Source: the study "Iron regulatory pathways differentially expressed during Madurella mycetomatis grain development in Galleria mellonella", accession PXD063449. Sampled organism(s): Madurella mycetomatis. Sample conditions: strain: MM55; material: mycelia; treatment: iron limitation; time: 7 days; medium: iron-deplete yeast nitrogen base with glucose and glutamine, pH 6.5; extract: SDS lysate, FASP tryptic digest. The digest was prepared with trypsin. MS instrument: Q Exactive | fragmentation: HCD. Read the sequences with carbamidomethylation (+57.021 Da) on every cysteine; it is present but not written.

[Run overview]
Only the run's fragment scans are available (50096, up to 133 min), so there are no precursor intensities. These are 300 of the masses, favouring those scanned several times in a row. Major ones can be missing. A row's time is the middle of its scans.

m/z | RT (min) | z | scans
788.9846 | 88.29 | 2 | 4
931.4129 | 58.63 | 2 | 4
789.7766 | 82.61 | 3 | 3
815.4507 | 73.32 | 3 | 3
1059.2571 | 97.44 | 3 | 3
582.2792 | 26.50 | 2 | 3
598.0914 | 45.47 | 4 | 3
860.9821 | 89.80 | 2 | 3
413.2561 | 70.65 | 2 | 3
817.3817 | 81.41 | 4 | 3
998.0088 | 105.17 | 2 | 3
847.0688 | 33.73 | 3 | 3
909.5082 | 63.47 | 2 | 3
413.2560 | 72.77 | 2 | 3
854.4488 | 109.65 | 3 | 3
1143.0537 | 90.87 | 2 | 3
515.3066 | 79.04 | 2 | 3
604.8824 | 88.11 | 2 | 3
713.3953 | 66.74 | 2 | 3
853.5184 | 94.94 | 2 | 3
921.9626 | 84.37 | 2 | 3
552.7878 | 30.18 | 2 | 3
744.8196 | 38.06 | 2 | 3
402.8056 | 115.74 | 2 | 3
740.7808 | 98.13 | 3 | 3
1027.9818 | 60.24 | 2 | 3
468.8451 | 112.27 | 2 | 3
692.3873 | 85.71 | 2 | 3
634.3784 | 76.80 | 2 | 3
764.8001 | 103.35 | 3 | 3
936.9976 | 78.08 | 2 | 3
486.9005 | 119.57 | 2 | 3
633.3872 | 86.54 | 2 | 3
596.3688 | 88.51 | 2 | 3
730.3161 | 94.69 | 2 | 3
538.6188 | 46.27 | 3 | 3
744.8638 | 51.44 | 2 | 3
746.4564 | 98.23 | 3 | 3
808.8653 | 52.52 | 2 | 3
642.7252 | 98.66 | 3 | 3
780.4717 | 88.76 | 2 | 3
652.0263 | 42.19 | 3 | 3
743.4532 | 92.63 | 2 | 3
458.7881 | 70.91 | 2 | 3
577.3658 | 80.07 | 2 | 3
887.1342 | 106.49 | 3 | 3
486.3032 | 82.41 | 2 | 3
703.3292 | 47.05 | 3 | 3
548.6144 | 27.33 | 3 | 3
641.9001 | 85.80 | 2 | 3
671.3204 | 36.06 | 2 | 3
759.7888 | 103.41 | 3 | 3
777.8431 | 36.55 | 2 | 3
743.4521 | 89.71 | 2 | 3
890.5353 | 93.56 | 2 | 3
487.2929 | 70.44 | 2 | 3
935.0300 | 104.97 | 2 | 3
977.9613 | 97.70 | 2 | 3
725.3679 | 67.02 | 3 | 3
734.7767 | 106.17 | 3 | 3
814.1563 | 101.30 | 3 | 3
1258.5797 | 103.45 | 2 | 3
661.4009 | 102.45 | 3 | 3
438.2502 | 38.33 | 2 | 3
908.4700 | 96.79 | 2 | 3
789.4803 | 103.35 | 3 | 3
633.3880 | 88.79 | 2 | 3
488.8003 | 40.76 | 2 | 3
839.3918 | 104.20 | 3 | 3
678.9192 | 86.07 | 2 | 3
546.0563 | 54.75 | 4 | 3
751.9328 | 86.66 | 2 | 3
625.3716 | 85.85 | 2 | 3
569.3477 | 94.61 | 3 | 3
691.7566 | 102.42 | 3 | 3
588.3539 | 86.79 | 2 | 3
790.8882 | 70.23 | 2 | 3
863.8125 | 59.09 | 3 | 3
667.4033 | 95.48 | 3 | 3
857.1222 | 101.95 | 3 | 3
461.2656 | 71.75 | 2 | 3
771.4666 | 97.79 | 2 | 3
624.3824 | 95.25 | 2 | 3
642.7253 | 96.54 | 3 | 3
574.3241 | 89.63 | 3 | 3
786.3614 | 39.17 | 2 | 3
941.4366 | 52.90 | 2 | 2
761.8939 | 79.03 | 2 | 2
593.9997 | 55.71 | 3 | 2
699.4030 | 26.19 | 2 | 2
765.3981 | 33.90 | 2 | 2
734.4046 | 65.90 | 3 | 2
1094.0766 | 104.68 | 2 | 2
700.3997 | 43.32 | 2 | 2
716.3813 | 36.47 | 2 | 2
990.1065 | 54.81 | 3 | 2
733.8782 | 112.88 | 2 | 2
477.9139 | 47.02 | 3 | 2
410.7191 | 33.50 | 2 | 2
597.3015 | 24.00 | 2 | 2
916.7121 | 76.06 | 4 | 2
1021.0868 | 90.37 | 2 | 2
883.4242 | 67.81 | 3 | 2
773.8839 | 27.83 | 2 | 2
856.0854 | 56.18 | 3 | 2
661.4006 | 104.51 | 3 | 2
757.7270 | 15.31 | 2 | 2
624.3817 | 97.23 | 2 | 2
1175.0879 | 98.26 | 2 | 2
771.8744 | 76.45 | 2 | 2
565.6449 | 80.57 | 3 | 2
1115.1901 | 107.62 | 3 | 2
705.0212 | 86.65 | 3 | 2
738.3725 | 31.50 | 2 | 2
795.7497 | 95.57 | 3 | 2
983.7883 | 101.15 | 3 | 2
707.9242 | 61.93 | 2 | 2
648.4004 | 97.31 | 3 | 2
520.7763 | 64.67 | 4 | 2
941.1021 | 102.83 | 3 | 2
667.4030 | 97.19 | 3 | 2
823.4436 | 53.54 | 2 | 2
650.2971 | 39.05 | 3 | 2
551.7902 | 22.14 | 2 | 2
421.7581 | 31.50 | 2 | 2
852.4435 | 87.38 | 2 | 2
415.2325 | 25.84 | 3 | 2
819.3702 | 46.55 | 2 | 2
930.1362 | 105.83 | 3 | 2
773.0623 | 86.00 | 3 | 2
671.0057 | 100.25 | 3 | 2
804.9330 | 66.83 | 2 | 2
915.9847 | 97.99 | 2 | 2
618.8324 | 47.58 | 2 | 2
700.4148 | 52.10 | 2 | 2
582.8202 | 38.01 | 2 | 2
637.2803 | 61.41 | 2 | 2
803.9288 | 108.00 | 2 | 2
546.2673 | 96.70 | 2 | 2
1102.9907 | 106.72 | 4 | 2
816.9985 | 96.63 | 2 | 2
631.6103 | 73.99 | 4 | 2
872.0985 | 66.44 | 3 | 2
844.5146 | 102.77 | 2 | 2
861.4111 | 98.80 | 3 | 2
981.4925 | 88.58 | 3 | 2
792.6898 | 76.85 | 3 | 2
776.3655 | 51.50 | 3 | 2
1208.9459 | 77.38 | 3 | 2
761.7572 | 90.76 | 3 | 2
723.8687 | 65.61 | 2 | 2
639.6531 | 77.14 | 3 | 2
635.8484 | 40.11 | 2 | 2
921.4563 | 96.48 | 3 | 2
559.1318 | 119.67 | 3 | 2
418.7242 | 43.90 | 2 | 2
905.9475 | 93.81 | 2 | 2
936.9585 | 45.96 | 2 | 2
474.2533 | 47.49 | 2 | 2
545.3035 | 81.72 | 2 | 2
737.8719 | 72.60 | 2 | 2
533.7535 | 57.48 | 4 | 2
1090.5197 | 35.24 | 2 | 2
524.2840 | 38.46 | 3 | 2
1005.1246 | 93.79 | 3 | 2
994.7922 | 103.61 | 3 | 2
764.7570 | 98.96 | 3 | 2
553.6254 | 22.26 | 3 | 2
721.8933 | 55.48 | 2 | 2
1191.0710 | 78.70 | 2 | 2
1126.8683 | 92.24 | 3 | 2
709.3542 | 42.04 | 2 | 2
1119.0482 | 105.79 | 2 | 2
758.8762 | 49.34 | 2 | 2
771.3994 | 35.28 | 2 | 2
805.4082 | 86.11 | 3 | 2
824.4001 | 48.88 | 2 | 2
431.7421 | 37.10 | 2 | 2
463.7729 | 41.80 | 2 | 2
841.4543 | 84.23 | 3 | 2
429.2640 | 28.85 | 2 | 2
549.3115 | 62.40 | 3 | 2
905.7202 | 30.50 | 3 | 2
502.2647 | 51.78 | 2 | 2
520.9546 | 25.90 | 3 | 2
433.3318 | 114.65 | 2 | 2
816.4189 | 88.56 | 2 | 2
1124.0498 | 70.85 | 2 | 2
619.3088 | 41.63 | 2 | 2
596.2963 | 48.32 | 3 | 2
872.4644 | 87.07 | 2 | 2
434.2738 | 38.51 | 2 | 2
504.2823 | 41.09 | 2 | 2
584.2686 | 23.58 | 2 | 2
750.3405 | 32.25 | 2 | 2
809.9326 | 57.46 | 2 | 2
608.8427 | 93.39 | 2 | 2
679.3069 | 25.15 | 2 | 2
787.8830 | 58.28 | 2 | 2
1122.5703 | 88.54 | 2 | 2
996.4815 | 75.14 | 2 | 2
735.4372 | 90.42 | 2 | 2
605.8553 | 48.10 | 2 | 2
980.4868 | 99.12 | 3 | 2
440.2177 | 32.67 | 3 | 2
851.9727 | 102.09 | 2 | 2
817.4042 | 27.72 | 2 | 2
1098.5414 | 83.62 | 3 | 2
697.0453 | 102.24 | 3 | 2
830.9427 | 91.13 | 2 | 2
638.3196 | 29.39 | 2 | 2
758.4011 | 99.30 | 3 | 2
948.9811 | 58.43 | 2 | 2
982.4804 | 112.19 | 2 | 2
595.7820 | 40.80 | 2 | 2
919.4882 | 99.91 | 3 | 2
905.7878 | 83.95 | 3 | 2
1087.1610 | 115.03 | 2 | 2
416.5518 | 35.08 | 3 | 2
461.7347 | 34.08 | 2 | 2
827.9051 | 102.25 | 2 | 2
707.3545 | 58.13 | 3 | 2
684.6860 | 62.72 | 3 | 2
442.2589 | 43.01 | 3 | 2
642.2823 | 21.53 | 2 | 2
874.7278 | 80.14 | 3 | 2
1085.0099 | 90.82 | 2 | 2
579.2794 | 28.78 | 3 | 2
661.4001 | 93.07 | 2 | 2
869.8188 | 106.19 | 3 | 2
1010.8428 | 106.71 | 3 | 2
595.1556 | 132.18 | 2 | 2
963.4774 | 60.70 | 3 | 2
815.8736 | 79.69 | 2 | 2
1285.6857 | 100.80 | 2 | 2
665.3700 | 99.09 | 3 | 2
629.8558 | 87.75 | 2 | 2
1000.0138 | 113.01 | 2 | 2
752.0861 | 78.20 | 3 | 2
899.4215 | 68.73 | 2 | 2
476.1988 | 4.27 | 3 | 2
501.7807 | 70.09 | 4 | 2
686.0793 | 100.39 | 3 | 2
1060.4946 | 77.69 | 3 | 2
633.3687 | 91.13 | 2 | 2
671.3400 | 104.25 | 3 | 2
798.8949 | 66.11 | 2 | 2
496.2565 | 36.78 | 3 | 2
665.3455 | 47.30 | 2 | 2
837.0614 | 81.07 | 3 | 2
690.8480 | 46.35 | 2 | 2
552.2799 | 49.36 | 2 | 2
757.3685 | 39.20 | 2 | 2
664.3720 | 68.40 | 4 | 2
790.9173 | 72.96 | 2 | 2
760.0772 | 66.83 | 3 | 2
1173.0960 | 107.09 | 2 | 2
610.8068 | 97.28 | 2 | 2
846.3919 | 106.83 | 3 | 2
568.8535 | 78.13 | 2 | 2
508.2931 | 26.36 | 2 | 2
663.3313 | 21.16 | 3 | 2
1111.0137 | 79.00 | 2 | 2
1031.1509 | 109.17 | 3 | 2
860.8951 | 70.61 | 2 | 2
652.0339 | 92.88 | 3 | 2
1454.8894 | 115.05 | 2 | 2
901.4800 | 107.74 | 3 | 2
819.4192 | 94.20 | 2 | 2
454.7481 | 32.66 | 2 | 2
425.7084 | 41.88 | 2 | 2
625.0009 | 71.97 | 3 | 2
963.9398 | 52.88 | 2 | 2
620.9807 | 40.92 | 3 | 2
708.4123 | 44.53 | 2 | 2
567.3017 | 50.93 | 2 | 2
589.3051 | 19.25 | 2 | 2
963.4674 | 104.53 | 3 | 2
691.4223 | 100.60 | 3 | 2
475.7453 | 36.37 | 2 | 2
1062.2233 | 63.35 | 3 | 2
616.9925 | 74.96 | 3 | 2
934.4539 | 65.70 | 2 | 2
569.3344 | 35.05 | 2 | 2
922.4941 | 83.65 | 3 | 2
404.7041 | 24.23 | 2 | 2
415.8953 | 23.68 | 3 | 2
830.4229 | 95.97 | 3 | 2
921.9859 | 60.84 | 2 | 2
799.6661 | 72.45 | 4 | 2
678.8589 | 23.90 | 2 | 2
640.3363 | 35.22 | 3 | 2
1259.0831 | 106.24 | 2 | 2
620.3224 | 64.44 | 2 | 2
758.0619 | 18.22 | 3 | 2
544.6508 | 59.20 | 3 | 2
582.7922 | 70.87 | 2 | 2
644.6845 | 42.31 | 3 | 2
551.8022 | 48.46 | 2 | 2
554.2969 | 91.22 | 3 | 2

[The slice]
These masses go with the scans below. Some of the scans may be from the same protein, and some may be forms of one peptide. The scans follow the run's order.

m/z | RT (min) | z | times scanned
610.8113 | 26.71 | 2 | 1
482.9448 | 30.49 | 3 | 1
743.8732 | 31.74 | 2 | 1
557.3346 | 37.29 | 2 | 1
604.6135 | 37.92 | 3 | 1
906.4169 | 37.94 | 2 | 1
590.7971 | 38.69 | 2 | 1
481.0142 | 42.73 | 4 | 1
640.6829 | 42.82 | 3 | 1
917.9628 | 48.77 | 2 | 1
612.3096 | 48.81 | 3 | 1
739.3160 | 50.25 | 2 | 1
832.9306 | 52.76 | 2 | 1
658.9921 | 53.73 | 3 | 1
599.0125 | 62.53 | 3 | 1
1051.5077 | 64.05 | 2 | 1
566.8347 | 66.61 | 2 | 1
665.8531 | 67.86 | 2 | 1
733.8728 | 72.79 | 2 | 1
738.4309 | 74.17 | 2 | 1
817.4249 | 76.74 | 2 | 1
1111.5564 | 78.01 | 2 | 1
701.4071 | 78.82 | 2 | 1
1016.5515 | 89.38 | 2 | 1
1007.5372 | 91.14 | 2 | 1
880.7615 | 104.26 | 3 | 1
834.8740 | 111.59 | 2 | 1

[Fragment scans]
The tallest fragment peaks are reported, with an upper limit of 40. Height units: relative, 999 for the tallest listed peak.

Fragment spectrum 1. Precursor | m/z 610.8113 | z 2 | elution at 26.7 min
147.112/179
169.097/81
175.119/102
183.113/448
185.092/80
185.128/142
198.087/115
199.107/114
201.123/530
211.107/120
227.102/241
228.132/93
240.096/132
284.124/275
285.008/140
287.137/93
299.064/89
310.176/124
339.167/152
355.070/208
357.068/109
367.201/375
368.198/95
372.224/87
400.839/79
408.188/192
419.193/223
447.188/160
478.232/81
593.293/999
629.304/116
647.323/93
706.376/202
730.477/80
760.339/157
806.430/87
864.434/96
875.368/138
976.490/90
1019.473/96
Call: EVQSALPEGYK
Chance of being right: 99%
Protein: Glucosamine 6-phosphate N-acetyltransferase (MMYC01_204020, A0A175W513)
Explained peaks:
147.112 → y1
185.128 → int(AL)
199.107 → int(PE-CO)
201.123 → a2
211.107 → b2-H2O
227.102 → int(PE)
228.132 → int(VQ)
284.124 → int(PEG)
287.137 → int(QSA)
310.176 → y2
339.167 → b3-H2O
367.201 → y3
447.188 → int(PEGY)
478.232 → y4-H2O
593.293 → y5
706.376 → y6

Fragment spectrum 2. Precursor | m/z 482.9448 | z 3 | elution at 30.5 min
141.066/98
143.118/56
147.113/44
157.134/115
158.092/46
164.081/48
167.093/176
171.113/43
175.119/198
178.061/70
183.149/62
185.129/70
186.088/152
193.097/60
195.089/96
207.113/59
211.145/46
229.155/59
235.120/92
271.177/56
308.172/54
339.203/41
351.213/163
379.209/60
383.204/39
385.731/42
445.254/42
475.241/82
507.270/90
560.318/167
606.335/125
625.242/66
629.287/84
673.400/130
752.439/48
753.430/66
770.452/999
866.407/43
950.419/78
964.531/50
Call: GGAIALGHPLGATGVR
Chance of being right: 90%
Protein: 3-ketoacyl-CoA thiolase, peroxisomal (MMYC01_201682, A0A175WF58)
Explained peaks:
143.118 → int(LG-CO)
157.134 → int(AI-CO)
158.092 → a3
167.093 → int(GH-CO)
171.113 → int(LG)
175.119 → y1
183.149 → int(PL-CO)
185.129 → int(AI)
186.088 → b3
195.089 → int(GH)
211.145 → int(PL)
235.120 → int(HP)
308.172 → int(LGH)
339.203 → int(PLGA)
379.209 → int(ALGH)
385.731 → y8^2
445.254 → y9-H2O^2
560.318 → y6
673.400 → y7
752.439 → y8-H2O
753.430 → y8-NH3
770.452 → y8
964.531 → y10

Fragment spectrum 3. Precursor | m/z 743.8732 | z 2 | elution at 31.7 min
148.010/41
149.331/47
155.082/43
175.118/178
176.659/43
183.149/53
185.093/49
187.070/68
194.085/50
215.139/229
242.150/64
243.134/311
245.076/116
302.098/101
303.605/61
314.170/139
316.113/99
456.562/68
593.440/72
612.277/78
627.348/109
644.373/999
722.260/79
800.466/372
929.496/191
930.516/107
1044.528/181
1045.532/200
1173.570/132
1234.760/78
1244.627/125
Call: LEAEDEGVPSTAIR
Chance of being right: 99%
Protein: Cyclin-dependent kinase 1 (MMYC01_206373, A0A175W4Z2)
Explained peaks:
175.118 → y1
185.093 → int(PS)
187.070 → int(EG)
215.139 → a2
243.134 → b2
245.076 → int(ED)
302.098 → int(DEG)
314.170 → b3
316.113 → int(AED)
627.348 → y6-NH3
644.373 → y6
800.466 → y8
929.496 → y9
1044.528 → y10
1045.532 → y10+i
1173.570 → y11

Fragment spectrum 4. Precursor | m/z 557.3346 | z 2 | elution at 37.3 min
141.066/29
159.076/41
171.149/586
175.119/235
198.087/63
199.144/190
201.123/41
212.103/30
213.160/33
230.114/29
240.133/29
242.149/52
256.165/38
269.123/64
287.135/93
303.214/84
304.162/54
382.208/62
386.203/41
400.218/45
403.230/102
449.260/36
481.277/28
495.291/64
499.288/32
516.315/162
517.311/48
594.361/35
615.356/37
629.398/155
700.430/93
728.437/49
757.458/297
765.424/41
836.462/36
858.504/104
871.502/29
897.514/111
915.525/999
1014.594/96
Call: VVGTGALLVER
Chance of being right: 99%
Protein: Glucosamine 6-phosphate N-acetyltransferase (MMYC01_204020, A0A175W513)
Explained peaks:
141.066 → int(GT-H2O)
159.076 → int(GT)
171.149 → a2
175.119 → y1
199.144 → b2
212.103 → int(TGA-H2O)
213.160 → int(LV)
230.114 → int(TGA)
242.149 → int(GAL)
256.165 → b3
287.135 → y2-NH3
304.162 → y2
386.203 → y3-NH3
403.230 → y3
449.260 → y9-H2O^2
499.288 → y4-NH3
516.315 → y4
629.398 → y5
700.430 → y6
757.458 → y7
858.504 → y8
897.514 → y9-H2O
915.525 → y9
1014.594 → y10

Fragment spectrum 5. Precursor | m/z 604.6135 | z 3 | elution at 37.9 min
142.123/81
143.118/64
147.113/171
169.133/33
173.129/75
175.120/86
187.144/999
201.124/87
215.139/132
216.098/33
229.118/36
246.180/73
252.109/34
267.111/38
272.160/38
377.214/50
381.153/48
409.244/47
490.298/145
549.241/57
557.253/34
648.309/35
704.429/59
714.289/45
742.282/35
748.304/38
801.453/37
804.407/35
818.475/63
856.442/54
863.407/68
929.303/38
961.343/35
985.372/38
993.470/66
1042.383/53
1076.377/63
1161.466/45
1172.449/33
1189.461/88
Call: TILDCSEHNEGFYVK
Chance of being right: 90%
Protein: Glucosamine 6-phosphate N-acetyltransferase (MMYC01_204020, A0A175W513)
Explained peaks:
147.113 → y1
187.144 → a2
201.124 → int(LD-CO)
215.139 → b2
229.118 → int(LD)
246.180 → y2
252.109 → int(HN)
267.111 → int(EH)
381.153 → int(EHN)
409.244 → y3
993.470 → y8

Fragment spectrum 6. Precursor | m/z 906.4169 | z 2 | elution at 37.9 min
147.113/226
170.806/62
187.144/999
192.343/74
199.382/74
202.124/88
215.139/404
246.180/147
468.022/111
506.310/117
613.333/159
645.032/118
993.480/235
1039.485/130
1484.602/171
Same neutral mass as scan 5, at another charge and at about the same time. Shared peaks include that scan's b2, y1, y2 and y8.
Call: TILDCSEHNEGFYVK
Chance of being right: 90%
Protein: Glucosamine 6-phosphate N-acetyltransferase (MMYC01_204020, A0A175W513)
Explained peaks:
147.113 → y1
187.144 → a2
215.139 → b2
246.180 → y2
613.333 → y5
993.480 → y8
1484.602 → y12

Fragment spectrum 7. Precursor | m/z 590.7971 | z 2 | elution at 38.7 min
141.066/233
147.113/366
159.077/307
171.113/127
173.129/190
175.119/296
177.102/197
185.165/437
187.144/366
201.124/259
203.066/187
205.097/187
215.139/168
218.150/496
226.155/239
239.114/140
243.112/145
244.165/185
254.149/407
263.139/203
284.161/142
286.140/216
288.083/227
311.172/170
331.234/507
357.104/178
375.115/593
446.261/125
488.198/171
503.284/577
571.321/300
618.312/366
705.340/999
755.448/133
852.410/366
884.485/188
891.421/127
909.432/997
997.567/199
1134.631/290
Call: GTLGFSDGDLAK
Chance of being right: 99%
Protein: Tyrosine-protein phosphatase (MMYC01_203238, A0A175W6V6)
Explained peaks:
141.066 → b2-H2O
147.113 → y1
159.077 → b2
171.113 → int(LG)
177.102 → int(GF-CO)
187.144 → int(TL-CO)
201.124 → y2-NH3
203.066 → int(SD)
205.097 → int(GF)
215.139 → int(TL)
218.150 → y2
244.165 → a3
254.149 → b3-H2O
286.140 → int(GDL)
288.083 → int(DGD)
311.172 → b4-H2O
331.234 → y3
375.115 → int(SDGD)
446.261 → y4
503.284 → y5
618.312 → y6
705.340 → y7
852.410 → y8
891.421 → y9-H2O
909.432 → y9

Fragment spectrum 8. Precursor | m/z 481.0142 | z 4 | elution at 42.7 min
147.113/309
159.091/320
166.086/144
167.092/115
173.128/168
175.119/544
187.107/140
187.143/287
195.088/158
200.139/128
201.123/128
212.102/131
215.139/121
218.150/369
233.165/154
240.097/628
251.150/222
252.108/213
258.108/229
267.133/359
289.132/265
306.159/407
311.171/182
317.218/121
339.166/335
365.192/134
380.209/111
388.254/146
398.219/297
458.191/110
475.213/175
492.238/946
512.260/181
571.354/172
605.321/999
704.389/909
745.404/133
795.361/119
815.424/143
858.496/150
Call: FIHNLGSVGHIEDIAVAK picked at isotope +1
Chance of being right: 90%
Protein: Glucosamine 6-phosphate N-acetyltransferase (MMYC01_204020, A0A175W513)
Explained peaks:
147.113 → y1
200.139 → y2-H2O
201.123 → y2-NH3
218.150 → y2
233.165 → a2
317.218 → y3
380.209 → b3-H2O
388.254 → y4
398.219 → b3
512.260 → b4
745.404 → y7
858.496 → y8

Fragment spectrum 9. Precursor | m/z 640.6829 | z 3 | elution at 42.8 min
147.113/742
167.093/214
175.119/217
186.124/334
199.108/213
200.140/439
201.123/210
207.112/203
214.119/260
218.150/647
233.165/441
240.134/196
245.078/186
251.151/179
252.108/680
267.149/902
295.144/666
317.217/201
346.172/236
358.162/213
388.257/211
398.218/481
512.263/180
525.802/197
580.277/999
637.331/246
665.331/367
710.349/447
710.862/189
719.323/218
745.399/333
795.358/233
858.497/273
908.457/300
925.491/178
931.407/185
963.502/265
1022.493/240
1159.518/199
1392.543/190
Call: FIHNLGSVGHIEDIAVAK
Chance of being right: 99%
Protein: Glucosamine 6-phosphate N-acetyltransferase (MMYC01_204020, A0A175W513)
Explained peaks:
147.113 → y1
200.140 → y2-H2O
201.123 → y2-NH3
218.150 → y2
233.165 → a2
317.217 → y3
358.162 → int(IED)
388.257 → y4
398.218 → b3
512.263 → b4
665.331 → b6-NH3
710.349 → b13^2
745.399 → y7
858.497 → y8
908.457 → b9-NH3
925.491 → b9

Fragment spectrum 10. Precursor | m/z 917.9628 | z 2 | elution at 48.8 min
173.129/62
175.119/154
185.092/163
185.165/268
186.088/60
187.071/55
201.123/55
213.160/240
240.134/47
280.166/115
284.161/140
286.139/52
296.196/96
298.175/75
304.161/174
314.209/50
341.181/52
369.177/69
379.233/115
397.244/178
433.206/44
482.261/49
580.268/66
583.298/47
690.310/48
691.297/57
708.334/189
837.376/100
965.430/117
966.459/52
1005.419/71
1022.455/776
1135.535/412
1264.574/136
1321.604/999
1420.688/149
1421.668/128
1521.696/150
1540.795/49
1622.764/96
Call: VLTTVGEIGQEQFEER
Chance of being right: 99%
Protein: Glucosamine 6-phosphate N-acetyltransferase (MMYC01_204020, A0A175W513)
Explained peaks:
173.129 → int(TV-CO)
175.119 → y1
185.165 → a2
186.088 → int(GQ)
187.071 → int(GE)
201.123 → int(TV)
213.160 → b2
286.139 → int(VGE)
296.196 → b3-H2O
304.161 → y2
314.209 → b3
397.244 → b4-H2O
433.206 → y3
580.268 → y4
690.310 → y5-H2O
691.297 → y5-NH3
708.334 → y5
837.376 → y6
965.430 → y7
1005.419 → y8-NH3
1022.455 → y8
1135.535 → y9
1264.574 → y10
1321.604 → y11
1420.688 → y12
1521.696 → y13
1622.764 → y14

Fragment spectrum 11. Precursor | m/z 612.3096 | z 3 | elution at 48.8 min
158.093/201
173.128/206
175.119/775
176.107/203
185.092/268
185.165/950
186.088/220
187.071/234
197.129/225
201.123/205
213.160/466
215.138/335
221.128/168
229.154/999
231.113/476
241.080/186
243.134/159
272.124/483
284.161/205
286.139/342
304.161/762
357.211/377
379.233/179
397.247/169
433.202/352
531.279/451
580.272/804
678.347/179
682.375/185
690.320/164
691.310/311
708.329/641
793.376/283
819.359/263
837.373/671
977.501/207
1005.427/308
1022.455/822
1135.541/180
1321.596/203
The same neutral mass as scan 10, at another charge and at about the same time. Recurring here: scan 10's y2, y3, y4, y5, y6, y8, y9 and y11.
Call: VLTTVGEIGQEQFEER
Chance of being right: 99%
Protein: Glucosamine 6-phosphate N-acetyltransferase (MMYC01_204020, A0A175W513)
Explained peaks:
158.093 → y1-NH3
173.128 → int(TV-CO)
175.119 → y1
185.165 → a2
186.088 → int(GQ)
187.071 → int(GE)
197.129 → int(LT-H2O)
201.123 → int(TV)
213.160 → b2
215.138 → int(LT)
243.134 → int(EI)
286.139 → int(VGE)
304.161 → y2
397.247 → b4-H2O
433.202 → y3
580.272 → y4
682.375 → b7-H2O
690.320 → y5-H2O
691.310 → y5-NH3
708.329 → y5
819.359 → y6-H2O
837.373 → y6
1005.427 → y8-NH3
1022.455 → y8
1135.541 → y9
1321.596 → y11

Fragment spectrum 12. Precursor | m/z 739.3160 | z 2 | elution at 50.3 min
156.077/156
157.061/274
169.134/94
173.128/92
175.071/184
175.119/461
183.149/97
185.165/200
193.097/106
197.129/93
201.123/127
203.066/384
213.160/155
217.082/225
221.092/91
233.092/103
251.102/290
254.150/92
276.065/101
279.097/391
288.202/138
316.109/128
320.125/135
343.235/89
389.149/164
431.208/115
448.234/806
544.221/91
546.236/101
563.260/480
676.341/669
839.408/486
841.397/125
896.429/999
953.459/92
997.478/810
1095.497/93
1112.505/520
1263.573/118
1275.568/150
Call: SDYDTGYLDCLR
Chance of being right: 99%
Protein: Glucosamine 6-phosphate N-acetyltransferase (MMYC01_204020, A0A175W513)
Explained peaks:
175.071 → a2
175.119 → y1
193.097 → int(GY-CO)
203.066 → b2
217.082 → int(DT)
221.092 → int(GY)
251.102 → int(DY-CO)
276.065 → int(DC)
279.097 → int(DY)
288.202 → y2
389.149 → int(LDC)
431.208 → y3-NH3
448.234 → y3
546.236 → y4-NH3
563.260 → y4
676.341 → y5
839.408 → y6
896.429 → y7
997.478 → y8
1112.505 → y9
1275.568 → y10

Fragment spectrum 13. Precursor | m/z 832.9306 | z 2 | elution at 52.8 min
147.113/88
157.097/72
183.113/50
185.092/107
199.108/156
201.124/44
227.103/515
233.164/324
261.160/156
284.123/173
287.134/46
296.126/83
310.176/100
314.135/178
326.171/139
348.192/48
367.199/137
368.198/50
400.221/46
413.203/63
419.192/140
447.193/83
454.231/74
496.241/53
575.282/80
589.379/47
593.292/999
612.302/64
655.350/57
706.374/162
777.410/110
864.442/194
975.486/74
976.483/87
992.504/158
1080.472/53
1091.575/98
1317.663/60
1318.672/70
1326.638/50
Against scan 1, the neutral mass is about 444.24 Da heavier. The peaks in common include that scan's y1, y2, y3, y5 and y6.
Call: FLSPEVQSALPEGYK
Chance of being right: 99%
Protein: Glucosamine 6-phosphate N-acetyltransferase (MMYC01_204020, A0A175W513)
Explained peaks:
147.113 → y1
157.097 → int(SP-CO)
183.113 → int(LS-H2O)
185.092 → int(SP)
199.108 → int(PE-CO)
201.124 → int(LS)
227.103 → int(PE)
233.164 → a2
261.160 → b2
284.123 → int(PEG)
287.134 → int(QSA)
296.126 → int(SPE-H2O)
310.176 → y2
314.135 → int(SPE)
326.171 → int(PEV)
348.192 → b3
367.199 → y3
400.221 → int(QSAL)
413.203 → int(SPEV)
454.231 → int(PEVQ)
496.241 → y4
575.282 → y5-H2O
593.292 → y5
612.302 → int(PEVQSA)
655.350 → b6-H2O
706.374 → y6
777.410 → y7
864.442 → y8
975.486 → y9-NH3
976.483 → y9-NH3+i
992.504 → y9
1091.575 → y10
1317.663 → y12
1318.672 → y12+i

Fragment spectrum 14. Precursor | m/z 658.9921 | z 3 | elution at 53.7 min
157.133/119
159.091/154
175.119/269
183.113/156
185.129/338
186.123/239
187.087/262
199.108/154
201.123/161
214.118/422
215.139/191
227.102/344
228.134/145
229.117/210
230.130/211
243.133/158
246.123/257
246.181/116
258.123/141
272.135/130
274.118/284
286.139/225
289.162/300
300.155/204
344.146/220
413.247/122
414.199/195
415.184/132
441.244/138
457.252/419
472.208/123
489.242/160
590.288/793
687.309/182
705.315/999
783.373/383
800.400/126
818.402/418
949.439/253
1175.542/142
Call: no peptide assigned

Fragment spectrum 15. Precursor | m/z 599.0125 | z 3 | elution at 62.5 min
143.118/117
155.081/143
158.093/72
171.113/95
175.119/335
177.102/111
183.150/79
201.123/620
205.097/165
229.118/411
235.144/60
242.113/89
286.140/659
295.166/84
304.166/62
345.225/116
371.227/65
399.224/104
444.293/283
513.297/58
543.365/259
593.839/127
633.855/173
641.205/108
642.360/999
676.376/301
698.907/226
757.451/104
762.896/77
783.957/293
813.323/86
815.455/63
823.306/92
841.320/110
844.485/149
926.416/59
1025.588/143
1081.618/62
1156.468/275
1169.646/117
Call: DLGLLPGSPIRPGLAYR
Chance of being right: 90%
Protein: Tyrosine-protein phosphatase (MMYC01_203238, A0A175W6V6)
Explained peaks:
143.118 → int(LG-CO)
155.081 → int(PG)
158.093 → y1-NH3
171.113 → int(LG)
175.119 → y1
201.123 → a2
229.118 → b2
242.113 → int(PGS)
286.140 → b3
371.227 → a4
399.224 → b4
513.297 → y9-NH3^2
593.839 → y11^2
633.855 → y12-NH3^2
642.360 → y12^2
676.376 → y6
698.907 → y13^2
783.957 → y15^2
815.455 → y7-NH3
1025.588 → y9-NH3
1169.646 → y11-NH3

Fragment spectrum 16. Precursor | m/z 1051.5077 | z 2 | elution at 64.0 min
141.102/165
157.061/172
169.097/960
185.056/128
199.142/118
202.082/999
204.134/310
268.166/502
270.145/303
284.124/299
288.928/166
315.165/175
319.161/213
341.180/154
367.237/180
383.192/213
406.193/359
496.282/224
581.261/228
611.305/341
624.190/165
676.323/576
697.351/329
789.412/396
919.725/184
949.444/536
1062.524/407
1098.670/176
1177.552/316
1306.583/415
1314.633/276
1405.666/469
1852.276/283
Call: SNLDPAVVEDICLGNVSDGK
Chance of being right: 99%
Protein: 3-ketoacyl-CoA thiolase, peroxisomal (MMYC01_201682, A0A175WF58)
Explained peaks:
141.102 → int(PA-CO)
169.097 → int(PA)
185.056 → b2-NH3
199.142 → int(VV)
202.082 → b2
204.134 → y2
268.166 → int(PAV)
284.124 → int(DPA)
315.165 → b3
319.161 → y3
367.237 → int(PAVV)
383.192 → int(DPAV)
406.193 → y4
581.261 → b6-NH3
611.305 → int(PAVVED)
676.323 → y7
697.351 → b7
789.412 → y8
949.444 → y9
1062.524 → y10
1177.552 → y11
1306.583 → y12
1405.666 → y13

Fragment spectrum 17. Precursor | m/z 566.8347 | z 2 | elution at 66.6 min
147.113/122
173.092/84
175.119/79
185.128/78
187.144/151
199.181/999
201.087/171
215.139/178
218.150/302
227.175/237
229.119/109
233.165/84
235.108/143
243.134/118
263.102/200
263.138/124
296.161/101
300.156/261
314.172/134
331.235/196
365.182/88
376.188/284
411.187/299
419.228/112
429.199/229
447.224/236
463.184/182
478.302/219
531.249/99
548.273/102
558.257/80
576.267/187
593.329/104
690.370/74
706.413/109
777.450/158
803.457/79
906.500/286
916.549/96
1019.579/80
Call: IIEALDFIAK
Chance of being right: 99%
Protein: Glucosamine 6-phosphate N-acetyltransferase (MMYC01_204020, A0A175W513)
Explained peaks:
147.113 → y1
173.092 → int(EA-CO)
185.128 → int(AL)
199.181 → a2
201.087 → int(EA)
215.139 → int(IE-CO)
218.150 → y2
227.175 → b2
229.119 → int(LD)
235.108 → int(DF-CO)
243.134 → int(IE)
263.102 → int(DF)
296.161 → int(IEA-H2O)
300.156 → int(ALD)
314.172 → int(IEA)
331.235 → y3
376.188 → int(LDF)
429.199 → int(EALD)
447.224 → int(ALDF)
478.302 → y4
593.329 → y5
706.413 → y6
777.450 → y7
906.500 → y8
1019.579 → y9

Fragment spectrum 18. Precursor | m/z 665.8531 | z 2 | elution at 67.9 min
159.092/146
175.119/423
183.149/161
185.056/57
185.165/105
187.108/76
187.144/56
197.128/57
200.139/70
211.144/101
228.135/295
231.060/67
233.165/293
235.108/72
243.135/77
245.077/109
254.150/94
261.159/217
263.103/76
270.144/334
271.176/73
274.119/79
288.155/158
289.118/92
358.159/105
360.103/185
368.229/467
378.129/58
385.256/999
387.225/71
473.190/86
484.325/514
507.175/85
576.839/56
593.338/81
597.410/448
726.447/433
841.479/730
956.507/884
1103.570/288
Call: GGLFDDEIVPIR
Chance of being right: 99%
Protein: 3-ketoacyl-CoA thiolase, peroxisomal (MMYC01_201682, A0A175WF58)
Explained peaks:
175.119 → y1
183.149 → int(PI-CO)
197.128 → int(VP)
200.139 → a3
211.144 → int(PI)
228.135 → b3
231.060 → int(DD)
233.165 → int(LF-CO)
235.108 → int(FD-CO)
243.135 → int(EI)
245.077 → int(DE)
261.159 → int(LF)
263.103 → int(FD)
271.176 → y2-NH3
358.159 → int(DEI)
360.103 → int(DDE)
368.229 → y3-NH3
378.129 → int(FDD)
385.256 → y3
473.190 → int(DDEI)
484.325 → y4
507.175 → int(FDDE)
597.410 → y5
726.447 → y6
841.479 → y7
956.507 → y8
1103.570 → y9

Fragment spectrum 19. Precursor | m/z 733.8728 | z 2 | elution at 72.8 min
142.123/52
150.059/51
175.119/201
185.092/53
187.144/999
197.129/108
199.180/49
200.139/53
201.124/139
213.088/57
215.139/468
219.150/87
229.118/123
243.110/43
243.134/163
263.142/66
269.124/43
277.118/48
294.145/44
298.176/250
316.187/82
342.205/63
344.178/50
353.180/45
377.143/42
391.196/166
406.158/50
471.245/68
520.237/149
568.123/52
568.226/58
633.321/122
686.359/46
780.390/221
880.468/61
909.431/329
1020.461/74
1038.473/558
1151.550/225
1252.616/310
Call: TLTIEEFLESER
Chance of being right: 99%
Protein: Translation machinery-associated protein 46 (MMYC01_205713, A0A175W3L4)
Explained peaks:
175.119 → y1
187.144 → a2
197.129 → b2-H2O
215.139 → b2
243.134 → int(IE)
277.118 → int(EF)
298.176 → b3-H2O
316.187 → b3
391.196 → y3
520.237 → y4
633.321 → y5
780.390 → y6
909.431 → y7
1020.461 → y8-H2O
1038.473 → y8
1151.550 → y9
1252.616 → y10

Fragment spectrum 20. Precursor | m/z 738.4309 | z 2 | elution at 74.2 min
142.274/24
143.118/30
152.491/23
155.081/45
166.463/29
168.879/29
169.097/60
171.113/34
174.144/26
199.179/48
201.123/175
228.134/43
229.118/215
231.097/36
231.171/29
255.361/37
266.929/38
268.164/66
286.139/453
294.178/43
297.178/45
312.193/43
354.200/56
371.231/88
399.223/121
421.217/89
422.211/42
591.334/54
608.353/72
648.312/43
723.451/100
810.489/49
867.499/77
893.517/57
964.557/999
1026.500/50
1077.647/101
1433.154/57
Against scan 15, this peptide measures about 319.17 Da lighter. The peaks in common include scan 15's b2, b3 and b4.
Call: DLGLLPGSPIRPGLA
Chance of being right: 99%
Protein: Tyrosine-protein phosphatase (MMYC01_203238, A0A175W6V6)
Explained peaks:
143.118 → int(LG-CO)
155.081 → int(PG)
171.113 → int(LG)
201.123 → a2
229.118 → b2
268.164 → int(LPG)
286.139 → b3
371.231 → a4
399.223 → b4
608.353 → int(PGSPIR)
723.451 → y7
810.489 → y8
867.499 → y9
964.557 → y10
1077.647 → y11

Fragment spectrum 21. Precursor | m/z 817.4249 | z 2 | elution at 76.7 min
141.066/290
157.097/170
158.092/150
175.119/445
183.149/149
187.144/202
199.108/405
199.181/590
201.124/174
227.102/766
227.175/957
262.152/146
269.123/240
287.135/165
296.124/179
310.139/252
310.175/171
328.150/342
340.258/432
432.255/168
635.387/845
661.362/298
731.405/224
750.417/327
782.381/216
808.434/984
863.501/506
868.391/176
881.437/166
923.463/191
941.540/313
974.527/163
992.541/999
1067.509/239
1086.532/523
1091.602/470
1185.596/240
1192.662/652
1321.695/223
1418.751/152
Call: GASPETVELDFLLSR
Chance of being right: 99%
Protein: Tyrosine-protein phosphatase (MMYC01_203238, A0A175W6V6)
Explained peaks:
158.092 → y1-NH3
175.119 → y1
199.108 → int(PE-CO)
199.181 → int(LL-CO)
201.124 → int(TV)
227.102 → int(PE)
227.175 → int(LL)
262.152 → y2
310.139 → int(PET-H2O)
328.150 → int(PET)
432.255 → y7^2
635.387 → y5
661.362 → y11^2
750.417 → y6
863.501 → y7
974.527 → y8-H2O
992.541 → y8
1091.602 → y9
1192.662 → y10
1321.695 → y11
1418.751 → y12

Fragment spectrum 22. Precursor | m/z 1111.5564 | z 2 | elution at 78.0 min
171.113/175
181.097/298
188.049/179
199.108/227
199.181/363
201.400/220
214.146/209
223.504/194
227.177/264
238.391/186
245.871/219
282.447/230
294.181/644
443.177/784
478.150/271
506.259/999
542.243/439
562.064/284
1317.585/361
Call: LLGTPTEDVWPGVTSYPDFK
Chance of being right: 60%
Protein: Cyclin-dependent kinase 1 (MMYC01_206373, A0A175W4Z2), if the peptide is right
Explained peaks:
199.181 → a2
227.177 → b2
294.181 → y2
443.177 → int(PTED)
506.259 → y4
542.243 → int(PTEDV)

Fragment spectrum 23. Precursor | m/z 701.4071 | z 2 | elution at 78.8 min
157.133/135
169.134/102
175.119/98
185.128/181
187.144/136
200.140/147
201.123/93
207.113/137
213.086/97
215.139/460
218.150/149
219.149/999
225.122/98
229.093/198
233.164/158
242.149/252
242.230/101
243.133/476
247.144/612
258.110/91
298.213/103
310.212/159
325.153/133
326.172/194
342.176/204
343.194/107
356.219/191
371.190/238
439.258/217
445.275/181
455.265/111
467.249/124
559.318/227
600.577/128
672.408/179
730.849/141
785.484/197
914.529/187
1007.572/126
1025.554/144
Call: no reliable match

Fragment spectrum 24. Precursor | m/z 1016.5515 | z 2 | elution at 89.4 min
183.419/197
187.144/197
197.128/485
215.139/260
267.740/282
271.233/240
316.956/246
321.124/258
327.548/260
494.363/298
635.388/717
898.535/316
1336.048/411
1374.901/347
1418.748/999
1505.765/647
Call: LTLAGASPETVELDFLLSR
Chance of being right: 60%
Protein: Tyrosine-protein phosphatase (MMYC01_203238, A0A175W6V6), if the peptide is right
Explained peaks:
187.144 → a2
197.128 → b2-H2O
215.139 → b2
635.388 → y5
1418.748 → y12
1505.765 → y13

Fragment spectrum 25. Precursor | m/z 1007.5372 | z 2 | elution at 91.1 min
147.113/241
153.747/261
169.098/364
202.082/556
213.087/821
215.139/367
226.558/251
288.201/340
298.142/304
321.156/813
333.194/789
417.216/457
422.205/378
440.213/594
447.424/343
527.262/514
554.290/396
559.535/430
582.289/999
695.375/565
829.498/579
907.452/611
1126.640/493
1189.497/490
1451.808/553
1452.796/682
Call: SGGFLTPDLPAEAAAAIVWK
Chance of being right: 90%
Protein: Tyrosine-protein phosphatase (MMYC01_203238, A0A175W6V6)
Explained peaks:
147.113 → y1
202.082 → b3
298.142 → int(PAE)
333.194 → y2
829.498 → y8
1126.640 → y11
1451.808 → y14

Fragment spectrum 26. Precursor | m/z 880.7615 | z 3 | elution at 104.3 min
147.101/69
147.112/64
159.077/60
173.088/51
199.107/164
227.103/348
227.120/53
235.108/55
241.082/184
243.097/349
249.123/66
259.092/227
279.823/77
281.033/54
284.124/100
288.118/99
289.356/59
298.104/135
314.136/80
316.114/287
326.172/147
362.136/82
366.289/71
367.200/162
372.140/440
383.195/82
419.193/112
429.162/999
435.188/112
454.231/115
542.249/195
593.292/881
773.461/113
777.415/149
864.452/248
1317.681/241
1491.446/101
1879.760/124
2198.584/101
Compared with scan 13, the neutral mass is about 975.42 Da heavier. The peaks in common include scan 13's y1, y3, y5, y7, y8 and y12.
Call: (+42.01)-AEEGLFSAEFLSPEVQSALPEGYK
Chance of being right: 90%
Protein: Glucosamine 6-phosphate N-acetyltransferase (MMYC01_204020, A0A175W513)
Explained peaks:
147.112 → y1
159.077 → int(SA)
199.107 → int(PE-CO)
227.103 → int(PE)
235.108 → int(FS)
241.082 → int(EE-H2O)
243.097 → b2
259.092 → int(EE)
284.124 → int(PEG)
288.118 → int(SAE)
298.104 → int(EEG-H2O)
314.136 → int(SPE)
316.114 → int(EEG)
326.172 → int(PEV)
367.200 → y3
372.140 → b3
429.162 → b4
435.188 → int(FSAE)
454.231 → int(PEVQ)
542.249 → b5
593.292 → y5
777.415 → y7
864.452 → y8
1317.681 → y12

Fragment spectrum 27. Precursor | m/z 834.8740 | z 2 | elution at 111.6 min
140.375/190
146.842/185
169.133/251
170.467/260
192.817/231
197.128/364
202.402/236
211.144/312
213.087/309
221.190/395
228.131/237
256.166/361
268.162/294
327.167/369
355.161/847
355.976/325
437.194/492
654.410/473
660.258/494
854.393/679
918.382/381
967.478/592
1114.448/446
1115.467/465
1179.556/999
Call: none found

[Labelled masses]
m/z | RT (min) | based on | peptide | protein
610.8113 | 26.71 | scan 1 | EVQSALPEGYK | Glucosamine 6-phosphate N-acetyltransferase (A0A175W513)
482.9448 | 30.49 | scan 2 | GGAIALGHPLGATGVR | 3-ketoacyl-CoA thiolase, peroxisomal (A0A175WF58)
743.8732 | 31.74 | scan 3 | LEAEDEGVPSTAIR | Cyclin-dependent kinase 1 (A0A175W4Z2)
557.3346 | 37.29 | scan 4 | VVGTGALLVER | Glucosamine 6-phosphate N-acetyltransferase (A0A175W513)
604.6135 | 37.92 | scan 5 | TILDCSEHNEGFYVK | Glucosamine 6-phosphate N-acetyltransferase (A0A175W513)
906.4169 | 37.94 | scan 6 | TILDCSEHNEGFYVK | Glucosamine 6-phosphate N-acetyltransferase (A0A175W513)
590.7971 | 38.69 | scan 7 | GTLGFSDGDLAK | Tyrosine-protein phosphatase (A0A175W6V6)
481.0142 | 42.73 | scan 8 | FIHNLGSVGHIEDIAVAK picked at isotope +1 | Glucosamine 6-phosphate N-acetyltransferase (A0A175W513)
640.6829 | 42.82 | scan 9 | FIHNLGSVGHIEDIAVAK | Glucosamine 6-phosphate N-acetyltransferase (A0A175W513)
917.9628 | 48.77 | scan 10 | VLTTVGEIGQEQFEER | Glucosamine 6-phosphate N-acetyltransferase (A0A175W513)
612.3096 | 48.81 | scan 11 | VLTTVGEIGQEQFEER | Glucosamine 6-phosphate N-acetyltransferase (A0A175W513)
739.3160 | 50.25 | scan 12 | SDYDTGYLDCLR | Glucosamine 6-phosphate N-acetyltransferase (A0A175W513)
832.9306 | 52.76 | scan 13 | FLSPEVQSALPEGYK | Glucosamine 6-phosphate N-acetyltransferase (A0A175W513)
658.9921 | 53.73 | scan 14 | no label | -
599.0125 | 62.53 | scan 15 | DLGLLPGSPIRPGLAYR | Tyrosine-protein phosphatase (A0A175W6V6)
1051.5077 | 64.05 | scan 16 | SNLDPAVVEDICLGNVSDGK | 3-ketoacyl-CoA thiolase, peroxisomal (A0A175WF58)
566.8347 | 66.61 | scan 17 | IIEALDFIAK | Glucosamine 6-phosphate N-acetyltransferase (A0A175W513)
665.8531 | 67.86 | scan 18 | GGLFDDEIVPIR | 3-ketoacyl-CoA thiolase, peroxisomal (A0A175WF58)
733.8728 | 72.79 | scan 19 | TLTIEEFLESER | Translation machinery-associated protein 46 (A0A175W3L4)
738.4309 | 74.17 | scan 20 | DLGLLPGSPIRPGLA | Tyrosine-protein phosphatase (A0A175W6V6)
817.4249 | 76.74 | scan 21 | GASPETVELDFLLSR | Tyrosine-protein phosphatase (A0A175W6V6)
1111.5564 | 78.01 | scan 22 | LLGTPTEDVWPGVTSYPDFK (uncertain) | Cyclin-dependent kinase 1 (A0A175W4Z2), if the peptide is right
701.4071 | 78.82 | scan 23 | no label | -
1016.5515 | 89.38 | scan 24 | LTLAGASPETVELDFLLSR (uncertain) | Tyrosine-protein phosphatase (A0A175W6V6), if the peptide is right
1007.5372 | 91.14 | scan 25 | SGGFLTPDLPAEAAAAIVWK | Tyrosine-protein phosphatase (A0A175W6V6)
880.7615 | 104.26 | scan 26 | (+42.01)-AEEGLFSAEFLSPEVQSALPEGYK | Glucosamine 6-phosphate N-acetyltransferase (A0A175W513)
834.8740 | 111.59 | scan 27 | no label | -

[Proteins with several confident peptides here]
- Scans 1, 4, 5, 6, 8, 9, 10, 11, 12, 13, 17 and 26: 9 peptides of Glucosamine 6-phosphate N-acetyltransferase (MMYC01_204020, A0A175W513). These scans cover residues 2-25, 32-59, 85-95, 97-114, 125-134 and 141-155 of its 178 residues.
- Scans 2, 16 and 18: 3 peptides of 3-ketoacyl-CoA thiolase, peroxisomal (MMYC01_201682, A0A175WF58). These scans cover residues 68-87, 208-219 and 363-378 of its 415 residues.
- Scans 7, 15, 20, 21 and 25: 5 peptides of Tyrosine-protein phosphatase (MMYC01_203238, A0A175W6V6). These scans cover residues 43-79, 190-204 and 263-274 of its 283 residues. Scan 24 may belong here too.